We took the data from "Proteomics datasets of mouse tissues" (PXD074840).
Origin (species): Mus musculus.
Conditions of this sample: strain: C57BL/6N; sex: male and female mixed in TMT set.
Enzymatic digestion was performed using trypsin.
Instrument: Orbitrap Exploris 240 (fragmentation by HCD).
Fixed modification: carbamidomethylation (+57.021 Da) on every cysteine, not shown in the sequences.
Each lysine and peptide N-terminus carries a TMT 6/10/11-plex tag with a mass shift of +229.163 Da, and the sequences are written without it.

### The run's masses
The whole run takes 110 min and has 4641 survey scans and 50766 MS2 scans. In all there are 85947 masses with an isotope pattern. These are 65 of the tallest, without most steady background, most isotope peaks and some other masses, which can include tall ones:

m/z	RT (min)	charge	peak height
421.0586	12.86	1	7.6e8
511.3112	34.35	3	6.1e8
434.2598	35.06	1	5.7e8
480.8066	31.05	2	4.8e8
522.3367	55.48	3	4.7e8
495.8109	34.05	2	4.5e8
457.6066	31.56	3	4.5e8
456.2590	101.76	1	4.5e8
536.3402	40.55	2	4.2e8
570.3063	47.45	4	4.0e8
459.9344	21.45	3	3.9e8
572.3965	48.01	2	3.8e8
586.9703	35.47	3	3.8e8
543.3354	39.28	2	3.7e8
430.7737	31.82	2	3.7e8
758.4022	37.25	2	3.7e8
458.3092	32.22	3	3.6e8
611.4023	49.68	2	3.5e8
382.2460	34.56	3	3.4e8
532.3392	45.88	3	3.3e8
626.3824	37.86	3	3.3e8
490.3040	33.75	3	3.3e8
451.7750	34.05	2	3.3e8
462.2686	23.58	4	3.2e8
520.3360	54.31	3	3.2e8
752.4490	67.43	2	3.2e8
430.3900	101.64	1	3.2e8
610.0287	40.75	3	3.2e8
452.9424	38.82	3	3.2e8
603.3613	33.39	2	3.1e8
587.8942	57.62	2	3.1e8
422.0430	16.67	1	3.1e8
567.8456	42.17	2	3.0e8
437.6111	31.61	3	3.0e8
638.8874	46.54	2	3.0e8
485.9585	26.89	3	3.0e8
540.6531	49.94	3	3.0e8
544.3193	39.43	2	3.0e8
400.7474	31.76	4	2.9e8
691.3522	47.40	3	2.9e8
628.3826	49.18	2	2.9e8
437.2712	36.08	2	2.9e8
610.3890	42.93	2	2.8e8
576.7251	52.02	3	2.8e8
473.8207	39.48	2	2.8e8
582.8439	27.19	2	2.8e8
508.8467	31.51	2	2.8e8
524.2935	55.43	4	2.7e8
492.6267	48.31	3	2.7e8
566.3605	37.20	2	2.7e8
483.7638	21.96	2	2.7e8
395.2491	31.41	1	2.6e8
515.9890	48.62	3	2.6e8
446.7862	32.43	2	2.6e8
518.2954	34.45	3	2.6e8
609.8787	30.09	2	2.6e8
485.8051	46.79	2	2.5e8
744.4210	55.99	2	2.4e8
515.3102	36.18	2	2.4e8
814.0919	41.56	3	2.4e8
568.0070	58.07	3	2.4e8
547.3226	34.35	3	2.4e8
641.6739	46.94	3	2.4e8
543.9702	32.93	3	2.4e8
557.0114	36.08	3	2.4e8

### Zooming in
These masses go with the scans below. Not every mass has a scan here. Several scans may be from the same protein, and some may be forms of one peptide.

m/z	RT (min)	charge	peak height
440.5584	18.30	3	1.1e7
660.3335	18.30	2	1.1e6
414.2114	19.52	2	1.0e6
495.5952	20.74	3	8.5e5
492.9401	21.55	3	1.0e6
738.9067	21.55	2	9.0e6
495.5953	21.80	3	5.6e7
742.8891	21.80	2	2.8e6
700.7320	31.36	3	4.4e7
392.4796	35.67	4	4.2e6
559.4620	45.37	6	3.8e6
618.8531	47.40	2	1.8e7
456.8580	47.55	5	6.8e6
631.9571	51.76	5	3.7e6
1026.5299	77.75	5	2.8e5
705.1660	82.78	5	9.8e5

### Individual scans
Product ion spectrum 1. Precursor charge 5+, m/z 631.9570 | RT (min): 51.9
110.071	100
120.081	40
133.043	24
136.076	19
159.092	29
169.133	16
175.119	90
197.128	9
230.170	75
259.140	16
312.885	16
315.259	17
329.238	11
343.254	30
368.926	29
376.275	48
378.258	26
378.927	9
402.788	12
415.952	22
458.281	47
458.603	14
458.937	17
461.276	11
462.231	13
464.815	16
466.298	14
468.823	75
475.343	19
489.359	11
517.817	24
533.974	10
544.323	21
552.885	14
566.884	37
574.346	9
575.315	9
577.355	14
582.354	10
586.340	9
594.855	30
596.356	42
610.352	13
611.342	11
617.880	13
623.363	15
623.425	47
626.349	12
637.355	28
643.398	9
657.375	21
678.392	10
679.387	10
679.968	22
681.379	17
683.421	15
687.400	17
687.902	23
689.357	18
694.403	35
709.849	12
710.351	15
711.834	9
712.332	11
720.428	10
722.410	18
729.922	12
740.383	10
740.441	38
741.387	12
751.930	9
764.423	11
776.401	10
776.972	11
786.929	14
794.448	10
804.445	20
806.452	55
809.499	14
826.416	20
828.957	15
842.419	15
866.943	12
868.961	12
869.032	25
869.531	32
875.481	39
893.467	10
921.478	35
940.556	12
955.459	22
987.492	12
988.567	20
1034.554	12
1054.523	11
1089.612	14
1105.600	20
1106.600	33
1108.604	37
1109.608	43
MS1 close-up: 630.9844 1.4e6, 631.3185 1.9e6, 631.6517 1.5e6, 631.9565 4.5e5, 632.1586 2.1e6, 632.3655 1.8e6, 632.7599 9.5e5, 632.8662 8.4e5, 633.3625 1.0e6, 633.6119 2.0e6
Top hit: VHLKPVLLQTEQEQVEHNLASER (99%)
Protein: Acetyl-coenzyme A thioesterase (Acot12, Q9DBK0)
Annotation:
- 110.07: immonium H
- 175.12: y(1)
- 468.82: b(4)^2
- 230.17: cleaved tag
- 623.43: b(7)^2
- 566.88: b(6)^2
- 378.26: b(6)^3
- 415.95: b(7)^3
- 679.97: b(8)^2
- 955.46: y(8)
- 826.42: y(7)
- 689.36: y(6)
- 312.89: b(4)^3
- 466.30: b(2)
- 462.23: y(4)
- 712.33: y(12)-17^2 isotope
- 1054.52: y(9)
- 329.24: b(1)
- 575.32: y(5)
- 711.83: y(12)-17^2

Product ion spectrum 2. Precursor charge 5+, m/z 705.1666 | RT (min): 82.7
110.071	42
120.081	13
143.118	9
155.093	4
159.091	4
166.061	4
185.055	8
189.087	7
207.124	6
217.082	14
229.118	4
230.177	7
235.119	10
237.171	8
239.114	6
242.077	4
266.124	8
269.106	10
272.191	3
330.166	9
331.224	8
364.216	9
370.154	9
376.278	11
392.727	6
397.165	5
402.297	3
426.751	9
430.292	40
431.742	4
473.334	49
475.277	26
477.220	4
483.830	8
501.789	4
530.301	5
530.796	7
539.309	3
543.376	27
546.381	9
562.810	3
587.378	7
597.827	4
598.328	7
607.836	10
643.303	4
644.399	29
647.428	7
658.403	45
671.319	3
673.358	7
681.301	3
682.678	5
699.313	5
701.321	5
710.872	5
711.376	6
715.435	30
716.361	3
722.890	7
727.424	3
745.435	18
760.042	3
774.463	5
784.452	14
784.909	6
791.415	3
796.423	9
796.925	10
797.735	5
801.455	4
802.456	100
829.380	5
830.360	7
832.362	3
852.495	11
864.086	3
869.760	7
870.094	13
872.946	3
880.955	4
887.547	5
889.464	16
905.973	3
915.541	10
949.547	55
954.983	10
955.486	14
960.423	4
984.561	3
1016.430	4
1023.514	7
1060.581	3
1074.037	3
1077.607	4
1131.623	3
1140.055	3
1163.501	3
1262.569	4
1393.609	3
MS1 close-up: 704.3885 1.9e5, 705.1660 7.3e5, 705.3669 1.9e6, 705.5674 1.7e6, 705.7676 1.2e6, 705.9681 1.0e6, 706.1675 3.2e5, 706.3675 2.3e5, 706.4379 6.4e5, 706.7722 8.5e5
Top hit: TVLDSGISELMTHMWFVMHQPHAGNPK (99%)
Protein: Alpha-crystallin A chain (Cryaa, P24622)
Annotation:
- 802.46: b(6)
- 949.55: y(7)
- 473.33: y(2)
- 658.40: b(4)
- 110.07: immonium H
- 430.29: b(2)
- 715.44: y(5)
- 644.40: y(4)
- 543.38: b(3)
- 475.28: y(7)^2
- 745.44: b(5)
- 889.46: y(13)^2
- 217.08: int. SE
- 784.45: b(6)-18
- 955.49: y(23)^3
- 120.08: immonium F
- 870.09: y(20)^3 isotope
- 376.28: y(1)
- 852.50: y(6)
- 954.98: y(14)^2
- 607.84: y(9)^2
- 235.12: int. PH
- 796.93: y(12)^2 isotope
- 269.11: int. HM
- 915.54: b(7)
- 330.17: int. ISE
- 426.75: y(6)^2
- 370.15: int. MTH
- 796.42: y(12)^2
- 237.17: y(2)^2
- 331.22: b(1)
- 266.12: int. HQ
- 530.80: y(8)-17^2
- 722.89: y(11)^2
- 869.76: y(20)^3
- 1023.51: y(15)^2
- 673.36: y(10)^2
- 587.38: y(3)
- 189.09: int. SE-28
- 239.11: int. TH
- 207.12: int. PH-28
- 397.17: int. MHQ
- 682.68: y(15)^3
- 774.46: a(6)
- 887.55: a(7)
- 797.74: y(18)^3
- 159.09: immonium W
- 477.22: int. PHAGN
- 880.96: y(13)-17^2
- 229.12: int. LD
- 1077.61: y(8)
- 1131.62: b(9)
- 1060.58: y(8)-17
- 984.56: b(8)-18
- 716.36: y(16)^3
- 760.04: y(17)^3
- 402.30: a(2)
- 539.31: y(8)^2
- 727.42: b(5)-18
- 1074.04: y(16)^2
- 872.95: b(14)^2

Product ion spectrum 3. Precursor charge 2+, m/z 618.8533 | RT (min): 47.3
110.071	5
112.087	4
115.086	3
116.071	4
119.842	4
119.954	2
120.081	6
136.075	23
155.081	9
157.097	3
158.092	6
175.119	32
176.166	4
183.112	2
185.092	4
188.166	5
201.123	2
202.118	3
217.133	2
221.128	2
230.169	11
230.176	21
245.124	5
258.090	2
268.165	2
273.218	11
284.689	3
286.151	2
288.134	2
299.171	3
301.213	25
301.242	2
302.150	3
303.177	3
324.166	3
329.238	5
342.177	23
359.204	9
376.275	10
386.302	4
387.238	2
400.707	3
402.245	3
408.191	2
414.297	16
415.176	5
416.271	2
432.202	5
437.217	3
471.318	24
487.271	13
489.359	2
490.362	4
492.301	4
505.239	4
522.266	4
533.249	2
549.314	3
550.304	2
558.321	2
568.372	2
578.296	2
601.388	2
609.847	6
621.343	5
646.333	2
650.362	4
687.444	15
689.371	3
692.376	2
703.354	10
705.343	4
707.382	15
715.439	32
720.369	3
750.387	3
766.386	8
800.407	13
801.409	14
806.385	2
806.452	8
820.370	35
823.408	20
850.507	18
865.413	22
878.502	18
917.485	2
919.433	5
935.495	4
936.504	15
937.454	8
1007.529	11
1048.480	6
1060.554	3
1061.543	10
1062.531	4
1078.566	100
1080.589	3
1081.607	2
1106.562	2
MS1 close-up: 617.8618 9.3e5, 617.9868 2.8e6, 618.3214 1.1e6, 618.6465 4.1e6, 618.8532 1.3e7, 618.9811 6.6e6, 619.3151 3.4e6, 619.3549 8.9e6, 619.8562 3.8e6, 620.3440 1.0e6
Top hit: ALGPFYPSR (99%)
Protein: Alpha-crystallin A chain (Cryaa, P24622)
Annotation:
- 715.44: b(5)
- 175.12: y(1)
- 301.21: b(1)
- 471.32: b(3)
- 136.08: immonium Y
- 342.18: y(3)-17
- 823.41: y(7)
- 878.50: b(6)
- 850.51: a(6)
- 414.30: b(2)
- 936.50: y(8)
- 687.44: a(5)
- 273.22: a(1)
- 230.17: cleaved tag
- 359.20: y(3)
- 766.39: y(6)
- 120.08: immonium F
- 158.09: y(1)-17
- 609.85: parent-18^2
- 245.12: y(2)-17
- 386.30: a(2)
- 505.24: y(4)-17
- 522.27: y(4)
- 112.09: immonium R-17
- 302.15: int. GPF
- 268.17: int. LGP
- 568.37: b(4)
- 408.19: int. PFY
- 806.39: y(7)-17

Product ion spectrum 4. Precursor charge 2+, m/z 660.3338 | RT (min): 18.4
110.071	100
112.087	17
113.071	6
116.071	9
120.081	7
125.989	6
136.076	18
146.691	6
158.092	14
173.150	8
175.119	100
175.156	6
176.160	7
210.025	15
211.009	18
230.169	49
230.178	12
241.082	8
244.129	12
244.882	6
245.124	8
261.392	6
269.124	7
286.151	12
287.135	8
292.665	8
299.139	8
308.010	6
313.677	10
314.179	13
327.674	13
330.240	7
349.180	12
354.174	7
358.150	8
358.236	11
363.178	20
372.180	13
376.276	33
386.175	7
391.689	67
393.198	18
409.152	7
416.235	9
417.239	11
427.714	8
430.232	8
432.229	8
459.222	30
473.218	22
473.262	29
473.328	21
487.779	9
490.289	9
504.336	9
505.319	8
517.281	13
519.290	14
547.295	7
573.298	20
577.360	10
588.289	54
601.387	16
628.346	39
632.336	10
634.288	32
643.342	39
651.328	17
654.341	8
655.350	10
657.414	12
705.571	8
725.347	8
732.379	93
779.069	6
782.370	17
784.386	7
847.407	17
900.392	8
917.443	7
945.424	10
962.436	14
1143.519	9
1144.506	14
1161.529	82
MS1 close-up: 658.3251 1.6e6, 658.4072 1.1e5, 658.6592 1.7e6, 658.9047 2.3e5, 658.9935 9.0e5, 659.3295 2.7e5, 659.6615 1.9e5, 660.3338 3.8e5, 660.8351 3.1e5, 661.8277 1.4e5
Top hit: QDDHGYISR (95%)
Protein: Alpha-crystallin A chain (Cryaa, P24622)
Annotation:
- 175.12: y(1)
- 110.07: immonium H
- 732.38: y(6)
- 391.69: b(5)^2
- 588.29: b(3)
- 473.26: b(2)
- 473.22: b(6)^2
- 363.18: b(4)^2
- 136.08: immonium Y
- 651.33: parent-18^2
- 112.09: immonium R-17
- 847.41: y(7)
- 782.37: b(5)
- 962.44: y(8)
- 158.09: y(1)-17
- 358.24: b(1)
- 945.42: b(6)
- 725.35: b(4)
- 245.12: y(2)-17
- 358.15: int. HGY
- 917.44: a(6)
- 354.17: b(4)-18^2
- 330.24: a(1)

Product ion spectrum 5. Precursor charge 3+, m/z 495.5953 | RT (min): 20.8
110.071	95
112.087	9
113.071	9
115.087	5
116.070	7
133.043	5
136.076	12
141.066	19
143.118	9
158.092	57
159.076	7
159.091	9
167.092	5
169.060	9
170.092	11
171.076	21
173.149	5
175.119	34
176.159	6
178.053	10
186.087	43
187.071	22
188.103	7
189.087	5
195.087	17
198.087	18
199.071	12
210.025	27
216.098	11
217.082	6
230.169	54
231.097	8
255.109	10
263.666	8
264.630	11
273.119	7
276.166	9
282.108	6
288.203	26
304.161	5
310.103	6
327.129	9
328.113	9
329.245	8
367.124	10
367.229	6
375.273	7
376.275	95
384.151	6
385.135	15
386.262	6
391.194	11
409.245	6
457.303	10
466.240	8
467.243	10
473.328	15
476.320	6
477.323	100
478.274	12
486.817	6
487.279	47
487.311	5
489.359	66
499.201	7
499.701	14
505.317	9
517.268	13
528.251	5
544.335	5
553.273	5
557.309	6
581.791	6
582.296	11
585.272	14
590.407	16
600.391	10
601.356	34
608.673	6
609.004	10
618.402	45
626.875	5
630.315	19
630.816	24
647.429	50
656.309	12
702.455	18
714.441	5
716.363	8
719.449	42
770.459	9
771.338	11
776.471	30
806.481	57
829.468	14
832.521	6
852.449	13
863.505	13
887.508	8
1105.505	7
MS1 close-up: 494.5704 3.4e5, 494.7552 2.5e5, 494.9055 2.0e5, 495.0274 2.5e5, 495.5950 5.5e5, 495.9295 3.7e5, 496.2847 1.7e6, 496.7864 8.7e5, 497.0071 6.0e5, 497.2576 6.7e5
Top hit: VQSGLDAGHSER (99%)
Protein: Alpha-crystallin A chain (Cryaa, P24622)
Annotation:
- 110.07: immonium H
- 158.09: y(1)-17
- 230.17: cleaved tag
- 175.12: y(1)
- 601.36: b(4)
- 585.27: y(5)
- 829.47: b(6)
- 656.31: y(6)
- 391.19: y(3)
- 264.63: y(4)^2
- 582.30: b(10)-18^2
- 771.34: y(7)
- 255.11: int. QSG-18
- 457.30: b(2)
- 112.09: immonium R-17
- 329.25: b(1)
- 273.12: int. QSG
- 304.16: y(2)
- 714.44: b(5)
- 528.25: y(4)
- 544.34: b(3)

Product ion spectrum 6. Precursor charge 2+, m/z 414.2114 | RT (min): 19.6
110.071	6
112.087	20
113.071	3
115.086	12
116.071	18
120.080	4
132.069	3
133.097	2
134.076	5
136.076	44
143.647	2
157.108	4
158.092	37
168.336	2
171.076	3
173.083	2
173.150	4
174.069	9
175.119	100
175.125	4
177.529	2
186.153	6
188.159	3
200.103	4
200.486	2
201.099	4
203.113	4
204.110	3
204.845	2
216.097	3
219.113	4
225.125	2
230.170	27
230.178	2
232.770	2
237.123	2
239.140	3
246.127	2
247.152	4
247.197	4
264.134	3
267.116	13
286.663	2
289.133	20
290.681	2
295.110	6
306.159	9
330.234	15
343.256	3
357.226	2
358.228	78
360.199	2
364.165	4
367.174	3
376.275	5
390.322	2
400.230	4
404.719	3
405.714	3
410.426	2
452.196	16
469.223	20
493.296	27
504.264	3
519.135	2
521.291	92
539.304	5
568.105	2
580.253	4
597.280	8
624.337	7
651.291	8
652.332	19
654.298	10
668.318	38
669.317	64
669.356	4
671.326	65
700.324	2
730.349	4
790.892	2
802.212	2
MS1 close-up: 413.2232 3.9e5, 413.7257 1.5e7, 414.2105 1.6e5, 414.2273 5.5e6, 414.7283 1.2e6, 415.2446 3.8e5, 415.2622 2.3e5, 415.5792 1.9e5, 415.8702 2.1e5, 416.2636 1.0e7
Top hit: no confident match

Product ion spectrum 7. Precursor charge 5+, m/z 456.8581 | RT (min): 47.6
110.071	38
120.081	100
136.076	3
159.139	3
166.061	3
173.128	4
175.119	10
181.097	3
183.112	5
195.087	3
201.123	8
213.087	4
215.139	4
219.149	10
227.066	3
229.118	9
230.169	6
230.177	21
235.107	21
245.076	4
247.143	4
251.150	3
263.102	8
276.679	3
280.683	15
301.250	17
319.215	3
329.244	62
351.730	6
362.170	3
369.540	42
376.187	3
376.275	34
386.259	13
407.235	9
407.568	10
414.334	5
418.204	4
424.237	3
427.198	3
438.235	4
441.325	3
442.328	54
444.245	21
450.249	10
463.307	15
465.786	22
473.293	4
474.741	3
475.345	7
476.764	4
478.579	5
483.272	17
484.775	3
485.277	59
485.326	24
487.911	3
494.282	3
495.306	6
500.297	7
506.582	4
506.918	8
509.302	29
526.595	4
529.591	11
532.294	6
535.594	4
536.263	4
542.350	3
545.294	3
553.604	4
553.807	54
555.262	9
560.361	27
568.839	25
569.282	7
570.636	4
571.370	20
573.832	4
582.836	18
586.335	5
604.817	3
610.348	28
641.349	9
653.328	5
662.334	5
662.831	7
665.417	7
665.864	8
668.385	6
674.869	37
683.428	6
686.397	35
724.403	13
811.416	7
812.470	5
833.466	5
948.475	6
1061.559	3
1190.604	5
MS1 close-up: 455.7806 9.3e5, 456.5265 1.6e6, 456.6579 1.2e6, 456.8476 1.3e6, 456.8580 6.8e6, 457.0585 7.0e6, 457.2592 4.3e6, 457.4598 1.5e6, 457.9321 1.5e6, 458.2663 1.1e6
Top hit: VLEDFVEIHGKHNER (99%)
Protein: Alpha-crystallin A chain (Cryaa, P24622)
Annotation:
- 120.08: immonium F
- 329.24: b(1)
- 485.28: y(6)^2
- 553.81: y(7)^2
- 442.33: b(2)
- 369.54: y(7)^3
- 110.07: immonium H
- 674.87: y(9)^2
- 686.40: b(4)
- 610.35: y(8)^2
- 235.11: int. DF-28
- 571.37: b(3)
- 483.27: y(10)^3
- 724.40: y(10)^2
- 219.15: int. FV-28
- 175.12: y(1)
- 450.25: y(9)^3
- 407.57: y(8)^3 isotope
- 229.12: int. VE
- 555.26: y(4)
- 407.24: y(8)^3
- 665.86: y(9)-18^2
- 263.10: int. DF
- 201.12: int. VE-28
- 668.39: b(4)-18
- 532.29: y(11)^3
- 230.17: cleaved tag
- 833.47: b(5)
- 414.33: a(2)
- 570.64: y(12)^3
- 418.20: y(3)
- 476.76: y(6)-17^2
- 247.14: int. FV
- 245.08: int. ED
- 545.29: y(7)-17^2
- 362.17: int. DFV
- 227.07: int. ED-18
- 251.15: int. IH
- 376.19: int. FVE
- 195.09: int. HG

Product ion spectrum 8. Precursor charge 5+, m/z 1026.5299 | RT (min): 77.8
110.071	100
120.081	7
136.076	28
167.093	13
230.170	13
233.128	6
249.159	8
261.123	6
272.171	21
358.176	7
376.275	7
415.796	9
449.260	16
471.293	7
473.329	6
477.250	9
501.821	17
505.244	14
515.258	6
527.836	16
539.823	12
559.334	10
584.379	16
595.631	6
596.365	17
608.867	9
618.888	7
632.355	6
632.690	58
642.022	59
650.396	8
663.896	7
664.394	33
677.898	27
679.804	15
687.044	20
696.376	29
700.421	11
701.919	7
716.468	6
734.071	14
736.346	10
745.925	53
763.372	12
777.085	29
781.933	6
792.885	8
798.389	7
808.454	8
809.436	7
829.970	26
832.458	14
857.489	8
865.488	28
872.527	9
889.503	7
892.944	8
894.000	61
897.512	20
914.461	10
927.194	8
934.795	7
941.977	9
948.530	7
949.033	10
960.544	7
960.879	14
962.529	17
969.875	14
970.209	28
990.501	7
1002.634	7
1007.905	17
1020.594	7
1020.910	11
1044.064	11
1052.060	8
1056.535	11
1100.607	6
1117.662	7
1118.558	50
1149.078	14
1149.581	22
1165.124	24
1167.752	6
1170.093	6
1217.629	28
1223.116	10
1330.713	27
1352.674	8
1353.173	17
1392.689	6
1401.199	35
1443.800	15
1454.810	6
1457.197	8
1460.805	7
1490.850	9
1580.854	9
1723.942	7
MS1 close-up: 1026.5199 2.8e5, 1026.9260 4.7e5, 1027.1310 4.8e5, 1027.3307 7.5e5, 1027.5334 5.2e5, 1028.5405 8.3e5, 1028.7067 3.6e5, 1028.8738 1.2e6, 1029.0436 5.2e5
Top hit: RPLWDPHYISCEVIDQVSEDDQIYYITCSVVN(deam)GDKPK isolated at M+1 (65%); else something else (35%)
Protein: Acetyl-coenzyme A thioesterase (Acot12, Q9DBK0), if the peptide is right
Annotation:
- 110.07: immonium H
- 136.08: immonium Y
- 897.51: b(5)
- 501.82: y(5)^2
- 449.26: b(5)^2
- 832.46: y(11)^2
- 230.17: cleaved tag
- 559.33: y(6)^2
- 415.80: y(3)^2
- 941.98: b(13)^2
- 608.87: y(7)^2
- 1052.06: y(14)^2
- 1002.63: y(5)
- 376.28: y(1)
- 1117.66: y(6)
- 701.92: y(9)^2
- 781.93: y(10)^2
- 473.33: y(2)

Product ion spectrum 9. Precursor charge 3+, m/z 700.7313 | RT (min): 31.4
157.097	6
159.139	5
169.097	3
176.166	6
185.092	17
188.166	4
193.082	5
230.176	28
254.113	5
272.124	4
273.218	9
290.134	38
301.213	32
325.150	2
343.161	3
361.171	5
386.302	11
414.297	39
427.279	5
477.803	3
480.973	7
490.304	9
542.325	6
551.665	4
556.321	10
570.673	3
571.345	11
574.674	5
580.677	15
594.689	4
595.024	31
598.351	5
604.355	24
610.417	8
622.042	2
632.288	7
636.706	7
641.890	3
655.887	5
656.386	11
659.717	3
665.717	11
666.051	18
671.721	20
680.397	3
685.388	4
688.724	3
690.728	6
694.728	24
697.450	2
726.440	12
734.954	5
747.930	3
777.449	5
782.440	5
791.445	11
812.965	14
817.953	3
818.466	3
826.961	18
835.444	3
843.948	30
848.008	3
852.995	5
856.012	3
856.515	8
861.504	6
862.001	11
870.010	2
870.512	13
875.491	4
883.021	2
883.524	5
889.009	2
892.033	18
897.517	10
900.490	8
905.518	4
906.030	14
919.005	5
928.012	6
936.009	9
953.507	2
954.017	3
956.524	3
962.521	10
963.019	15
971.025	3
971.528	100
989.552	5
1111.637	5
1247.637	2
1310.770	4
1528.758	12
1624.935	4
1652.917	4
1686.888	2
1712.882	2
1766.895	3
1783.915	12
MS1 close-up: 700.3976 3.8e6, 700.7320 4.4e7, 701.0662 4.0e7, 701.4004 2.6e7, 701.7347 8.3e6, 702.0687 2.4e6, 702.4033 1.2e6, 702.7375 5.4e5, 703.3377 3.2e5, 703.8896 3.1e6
Top hit: AIPVSREEKPSSAPSS (99%)
Protein: Alpha-crystallin A chain (Cryaa, P24622)
Annotation:
- 971.53: y(8)-18
- 414.30: b(2)
- 290.13: y(3)
- 301.21: b(1)
- 843.95: y(14)^2
- 694.73: parent-18^3
- 185.09: int. PS
- 906.03: b(13)^2
- 870.51: b(12)^2
- 726.44: b(9)-17^2
- 386.30: a(2)
- 862.00: b(12)-17^2
- 556.32: b(8)^2
- 897.52: b(13)-17^2
- 273.22: a(1)
- 610.42: b(4)
- 900.49: y(15)^2
- 632.29: y(7)
- 861.50: b(12)-18^2
- 157.10: int. PS-28
- 1111.64: b(8)
- 193.08: y(2)
- 734.95: b(9)^2
- 361.17: y(4)
- 989.55: y(8)
- 427.28: b(6)^2
- 272.12: y(3)-18
- 343.16: y(4)-18
- 835.44: y(14)-17^2
- 169.10: int. AP
- 697.45: b(5)
- 1686.89: y(14)
- 1247.64: y(10)

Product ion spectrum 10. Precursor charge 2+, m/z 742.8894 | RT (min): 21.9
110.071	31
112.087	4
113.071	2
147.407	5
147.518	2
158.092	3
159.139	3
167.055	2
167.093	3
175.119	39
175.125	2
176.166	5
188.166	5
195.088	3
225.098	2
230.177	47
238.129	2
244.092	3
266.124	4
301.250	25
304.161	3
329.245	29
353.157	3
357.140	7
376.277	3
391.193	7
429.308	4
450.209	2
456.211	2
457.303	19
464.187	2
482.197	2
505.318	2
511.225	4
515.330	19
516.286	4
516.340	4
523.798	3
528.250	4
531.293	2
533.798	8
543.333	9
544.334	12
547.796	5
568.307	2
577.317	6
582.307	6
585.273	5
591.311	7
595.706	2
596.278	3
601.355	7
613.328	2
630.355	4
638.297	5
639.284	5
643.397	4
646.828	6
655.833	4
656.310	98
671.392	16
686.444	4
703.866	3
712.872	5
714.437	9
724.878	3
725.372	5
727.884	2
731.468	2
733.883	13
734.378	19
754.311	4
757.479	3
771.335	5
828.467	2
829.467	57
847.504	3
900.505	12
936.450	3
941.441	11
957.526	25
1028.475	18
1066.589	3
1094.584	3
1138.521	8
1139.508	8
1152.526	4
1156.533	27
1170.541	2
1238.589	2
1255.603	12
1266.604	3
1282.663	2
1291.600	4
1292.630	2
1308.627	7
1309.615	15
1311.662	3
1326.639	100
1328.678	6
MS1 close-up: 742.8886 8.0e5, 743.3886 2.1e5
Same neutral mass as scan 5, in a different charge state. Recurring here: scan 5's b(6), y(1), y(2), y(3), y(4), y(5), y(6) and y(7).
Top hit: VQSGLDAGHSER (99%)
Protein: Alpha-crystallin A chain (Cryaa, P24622)
Annotation:
- 656.31: y(6)
- 829.47: b(6)
- 175.12: y(1)
- 110.07: immonium H
- 329.25: b(1)
- 1156.53: y(11)
- 301.25: a(1)
- 957.53: b(8)
- 457.30: b(2)
- 734.38: parent-17^2
- 1028.48: y(10)
- 733.88: parent-18^2
- 544.33: b(3)
- 900.51: b(7)
- 941.44: y(9)
- 714.44: b(5)
- 1139.51: y(11)-17
- 1138.52: y(11)-18
- 391.19: y(3)
- 601.36: b(4)
- 591.31: b(10)^2
- 582.31: b(10)-18^2
- 646.83: b(11)-18^2
- 771.34: y(7)
- 585.27: y(5)
- 547.80: b(9)^2
- 639.28: y(6)-17
- 638.30: y(6)-18
- 511.23: y(4)-17
- 655.83: b(11)^2
- 686.44: a(5)
- 516.34: a(3)
- 266.12: int. AGH
- 754.31: y(7)-17
- 528.25: y(4)
- 429.31: a(2)
- 112.09: immonium R-17
- 158.09: y(1)-17
- 304.16: y(2)
- 353.16: int. AGHS
- 244.09: int. DAG
- 1094.58: b(9)
- 1066.59: a(9)
- 167.09: int. GH-28
- 195.09: int. GH
- 225.10: int. HS
- 1292.63: b(11)-18

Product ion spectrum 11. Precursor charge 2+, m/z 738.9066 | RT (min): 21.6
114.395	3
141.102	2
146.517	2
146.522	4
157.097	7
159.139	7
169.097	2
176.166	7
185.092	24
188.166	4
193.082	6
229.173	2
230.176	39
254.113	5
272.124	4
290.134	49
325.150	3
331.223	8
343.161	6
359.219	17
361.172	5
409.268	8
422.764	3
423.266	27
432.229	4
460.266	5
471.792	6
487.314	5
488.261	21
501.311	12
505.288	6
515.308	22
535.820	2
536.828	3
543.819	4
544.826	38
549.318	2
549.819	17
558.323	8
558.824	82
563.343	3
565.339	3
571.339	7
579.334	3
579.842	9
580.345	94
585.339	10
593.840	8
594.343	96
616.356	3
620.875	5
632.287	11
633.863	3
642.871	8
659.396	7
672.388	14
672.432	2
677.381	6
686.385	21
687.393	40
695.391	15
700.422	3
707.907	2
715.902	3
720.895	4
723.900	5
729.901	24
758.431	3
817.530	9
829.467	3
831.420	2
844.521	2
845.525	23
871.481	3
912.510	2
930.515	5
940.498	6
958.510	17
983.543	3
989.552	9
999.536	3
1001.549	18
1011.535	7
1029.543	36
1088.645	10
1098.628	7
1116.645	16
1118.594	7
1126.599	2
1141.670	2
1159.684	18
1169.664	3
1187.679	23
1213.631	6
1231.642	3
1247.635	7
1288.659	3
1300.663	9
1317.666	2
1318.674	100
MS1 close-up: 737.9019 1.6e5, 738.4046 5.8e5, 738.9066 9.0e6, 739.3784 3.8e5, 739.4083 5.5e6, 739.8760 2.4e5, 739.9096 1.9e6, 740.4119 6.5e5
Compared with scan 9, the neutral mass is about 623.37 Da lighter. The peaks in common include that scan's y(2), y(3), y(4), y(7) and y(8). Moved by the same mass, divided by the ion's charge: scan 9's b(8) to 488.26 (b(2) here), b(12)^2 to 558.82 (b(6)^2 here), b(13)^2 to 594.34 (b(7)^2 here).
Top hit: EEKPSSAPSS (90%)
Protein: Alpha-crystallin A chain (Cryaa, P24622)
Annotation:
- 594.34: b(7)^2
- 558.82: b(6)^2
- 290.13: y(3)
- 729.90: parent-18^2
- 185.09: int. PS
- 1187.68: b(7)
- 845.53: b(3)
- 515.31: b(5)^2
- 686.39: b(9)^2
- 488.26: b(2)
- 1159.68: a(7)
- 549.82: b(6)-18^2
- 359.22: b(1)
- 1116.65: b(6)
- 632.29: y(7)
- 1088.65: a(6)
- 585.34: b(7)-18^2
- 989.55: y(8)
- 817.53: a(3)
- 642.87: b(8)^2
- 331.22: a(1)
- 1118.59: y(9)
- 157.10: int. PS-28
- 1098.63: b(6)-18
- 193.08: y(2)
- 677.38: b(9)-18^2
- 343.16: y(4)-18
- 487.31: int. EK
- 361.17: y(4)
- 460.27: a(2)
- 272.12: y(3)-18
- 1169.66: b(7)-18
- 633.86: b(8)-18^2
- 169.10: int. AP
- 141.10: int. AP-28

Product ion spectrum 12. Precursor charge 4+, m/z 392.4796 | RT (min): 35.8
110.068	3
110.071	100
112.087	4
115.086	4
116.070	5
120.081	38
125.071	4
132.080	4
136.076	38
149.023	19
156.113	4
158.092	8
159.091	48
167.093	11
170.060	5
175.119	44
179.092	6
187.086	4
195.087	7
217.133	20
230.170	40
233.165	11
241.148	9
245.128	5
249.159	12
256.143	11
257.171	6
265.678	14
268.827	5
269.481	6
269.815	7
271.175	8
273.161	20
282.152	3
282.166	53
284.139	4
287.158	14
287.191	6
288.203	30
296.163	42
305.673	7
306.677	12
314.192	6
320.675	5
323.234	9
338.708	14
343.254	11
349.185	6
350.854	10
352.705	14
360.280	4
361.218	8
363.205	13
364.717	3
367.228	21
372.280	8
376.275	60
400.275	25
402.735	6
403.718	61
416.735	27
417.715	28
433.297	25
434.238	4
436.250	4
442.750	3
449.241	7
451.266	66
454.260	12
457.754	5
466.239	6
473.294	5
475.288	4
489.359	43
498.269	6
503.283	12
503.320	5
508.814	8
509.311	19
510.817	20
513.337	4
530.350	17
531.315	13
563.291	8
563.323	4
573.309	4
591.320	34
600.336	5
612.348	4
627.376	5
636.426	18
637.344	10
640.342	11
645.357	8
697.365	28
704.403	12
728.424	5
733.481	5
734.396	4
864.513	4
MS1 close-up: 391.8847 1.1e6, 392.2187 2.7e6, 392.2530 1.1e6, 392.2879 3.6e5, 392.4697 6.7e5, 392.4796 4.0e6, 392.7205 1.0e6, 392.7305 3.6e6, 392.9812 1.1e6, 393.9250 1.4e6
Top hit: LCHGHPFLK (99%)
Protein: Acetyl-coenzyme A thioesterase (Acot12, Q9DBK0)
Annotation:
- 110.07: immonium H
- 376.28: y(1)
- 489.36: y(2)
- 230.17: cleaved tag
- 120.08: immonium F
- 417.72: b(5)^2
- 697.37: b(4)
- 636.43: y(3)
- 503.28: b(2)
- 640.34: b(3)
- 343.25: b(1)
- 466.24: b(6)^2
- 349.19: b(4)^2
- 733.48: y(4)
- 320.68: b(3)^2
- 612.35: a(3)
- 475.29: a(2)

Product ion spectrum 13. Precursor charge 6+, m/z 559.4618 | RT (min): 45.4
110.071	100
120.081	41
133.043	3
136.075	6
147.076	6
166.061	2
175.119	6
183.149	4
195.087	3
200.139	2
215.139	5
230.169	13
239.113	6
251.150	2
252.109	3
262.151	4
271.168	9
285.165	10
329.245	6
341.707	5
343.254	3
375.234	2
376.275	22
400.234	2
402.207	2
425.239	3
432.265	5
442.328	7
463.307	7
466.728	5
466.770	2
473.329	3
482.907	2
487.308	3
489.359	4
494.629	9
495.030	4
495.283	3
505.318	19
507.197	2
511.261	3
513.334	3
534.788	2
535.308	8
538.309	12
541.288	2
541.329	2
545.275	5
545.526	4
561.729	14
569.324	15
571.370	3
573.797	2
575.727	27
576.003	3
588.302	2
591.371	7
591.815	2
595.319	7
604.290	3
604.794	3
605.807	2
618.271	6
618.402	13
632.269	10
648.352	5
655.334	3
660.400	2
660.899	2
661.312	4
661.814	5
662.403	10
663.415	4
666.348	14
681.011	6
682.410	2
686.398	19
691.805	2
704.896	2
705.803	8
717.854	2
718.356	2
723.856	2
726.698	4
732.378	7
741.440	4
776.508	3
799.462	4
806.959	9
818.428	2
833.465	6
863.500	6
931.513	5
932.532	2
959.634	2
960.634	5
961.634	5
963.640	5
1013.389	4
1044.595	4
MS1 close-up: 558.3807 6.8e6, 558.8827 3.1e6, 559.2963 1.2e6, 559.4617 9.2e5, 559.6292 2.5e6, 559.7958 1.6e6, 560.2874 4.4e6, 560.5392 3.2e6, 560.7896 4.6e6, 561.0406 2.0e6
Relative to scan 7, the neutral mass is about 1071.47 Da heavier. The peaks in common include scan 7's b(1), b(2), b(3), b(4), b(5) and y(1). Moved by the same mass, divided by the ion's charge: scan 7's y(7)^3 to 726.70 (y(16)^3 here).
Top hit: VLEDFVEIHGKHNERQDDHGYISR (99%)
Protein: Alpha-crystallin A chain (Cryaa, P24622)
Annotation:
- 110.07: immonium H
- 120.08: immonium F
- 686.40: b(4)
- 230.17: cleaved tag
- 538.31: y(4)
- 732.38: y(6)
- 595.32: y(5)
- 442.33: b(2)
- 833.47: b(5)
- 136.08: immonium Y
- 329.25: b(1)
- 681.01: y(15)^3
- 863.50: b(11)^2
- 175.12: y(1)
- 726.70: y(16)^3
- 262.15: y(2)
- 571.37: b(3)
- 576.00: b(11)^3
- 932.53: b(6)
- 375.23: y(3)

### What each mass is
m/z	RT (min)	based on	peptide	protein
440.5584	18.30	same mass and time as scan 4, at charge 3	QDDHGYISR	Cryaa
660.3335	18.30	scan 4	QDDHGYISR	Cryaa
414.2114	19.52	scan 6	unlabelled	-
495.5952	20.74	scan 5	VQSGLDAGHSER	Cryaa
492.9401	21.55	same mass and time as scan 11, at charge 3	EEKPSSAPSS	Cryaa
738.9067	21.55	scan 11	EEKPSSAPSS	Cryaa
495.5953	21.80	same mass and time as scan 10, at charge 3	VQSGLDAGHSER	Cryaa
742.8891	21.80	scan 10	VQSGLDAGHSER	Cryaa
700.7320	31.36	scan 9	AIPVSREEKPSSAPSS	Cryaa
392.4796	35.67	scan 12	LCHGHPFLK	Acot12
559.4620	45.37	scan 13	VLEDFVEIHGKHNERQDDHGYISR	Cryaa
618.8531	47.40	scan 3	ALGPFYPSR	Cryaa
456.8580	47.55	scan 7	VLEDFVEIHGKHNER	Cryaa
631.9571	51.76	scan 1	VHLKPVLLQTEQEQVEHNLASER	Acot12
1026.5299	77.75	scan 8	RPLWDPHYISCEVIDQVSEDDQIYYITCSVVN(deam)GDKPK isolated at M+1 (uncertain)	Acot12, if the peptide is right
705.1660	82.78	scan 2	TVLDSGISELMTHMWFVMHQPHAGNPK	Cryaa

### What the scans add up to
- Scans 1 and 12: 2 peptides of Acetyl-coenzyme A thioesterase (Acot12, Q9DBK0). These scans cover residues 122-144 and 221-229 of its 556 residues. Scan 8 may belong here too.
- Scans 2, 3, 4, 5, 7, 9, 10, 11 and 13: 8 peptides of Alpha-crystallin A chain (Cryaa, P24622). These scans cover residues 13-21, 55-81, 112-135 and 169-196 of its 196 residues.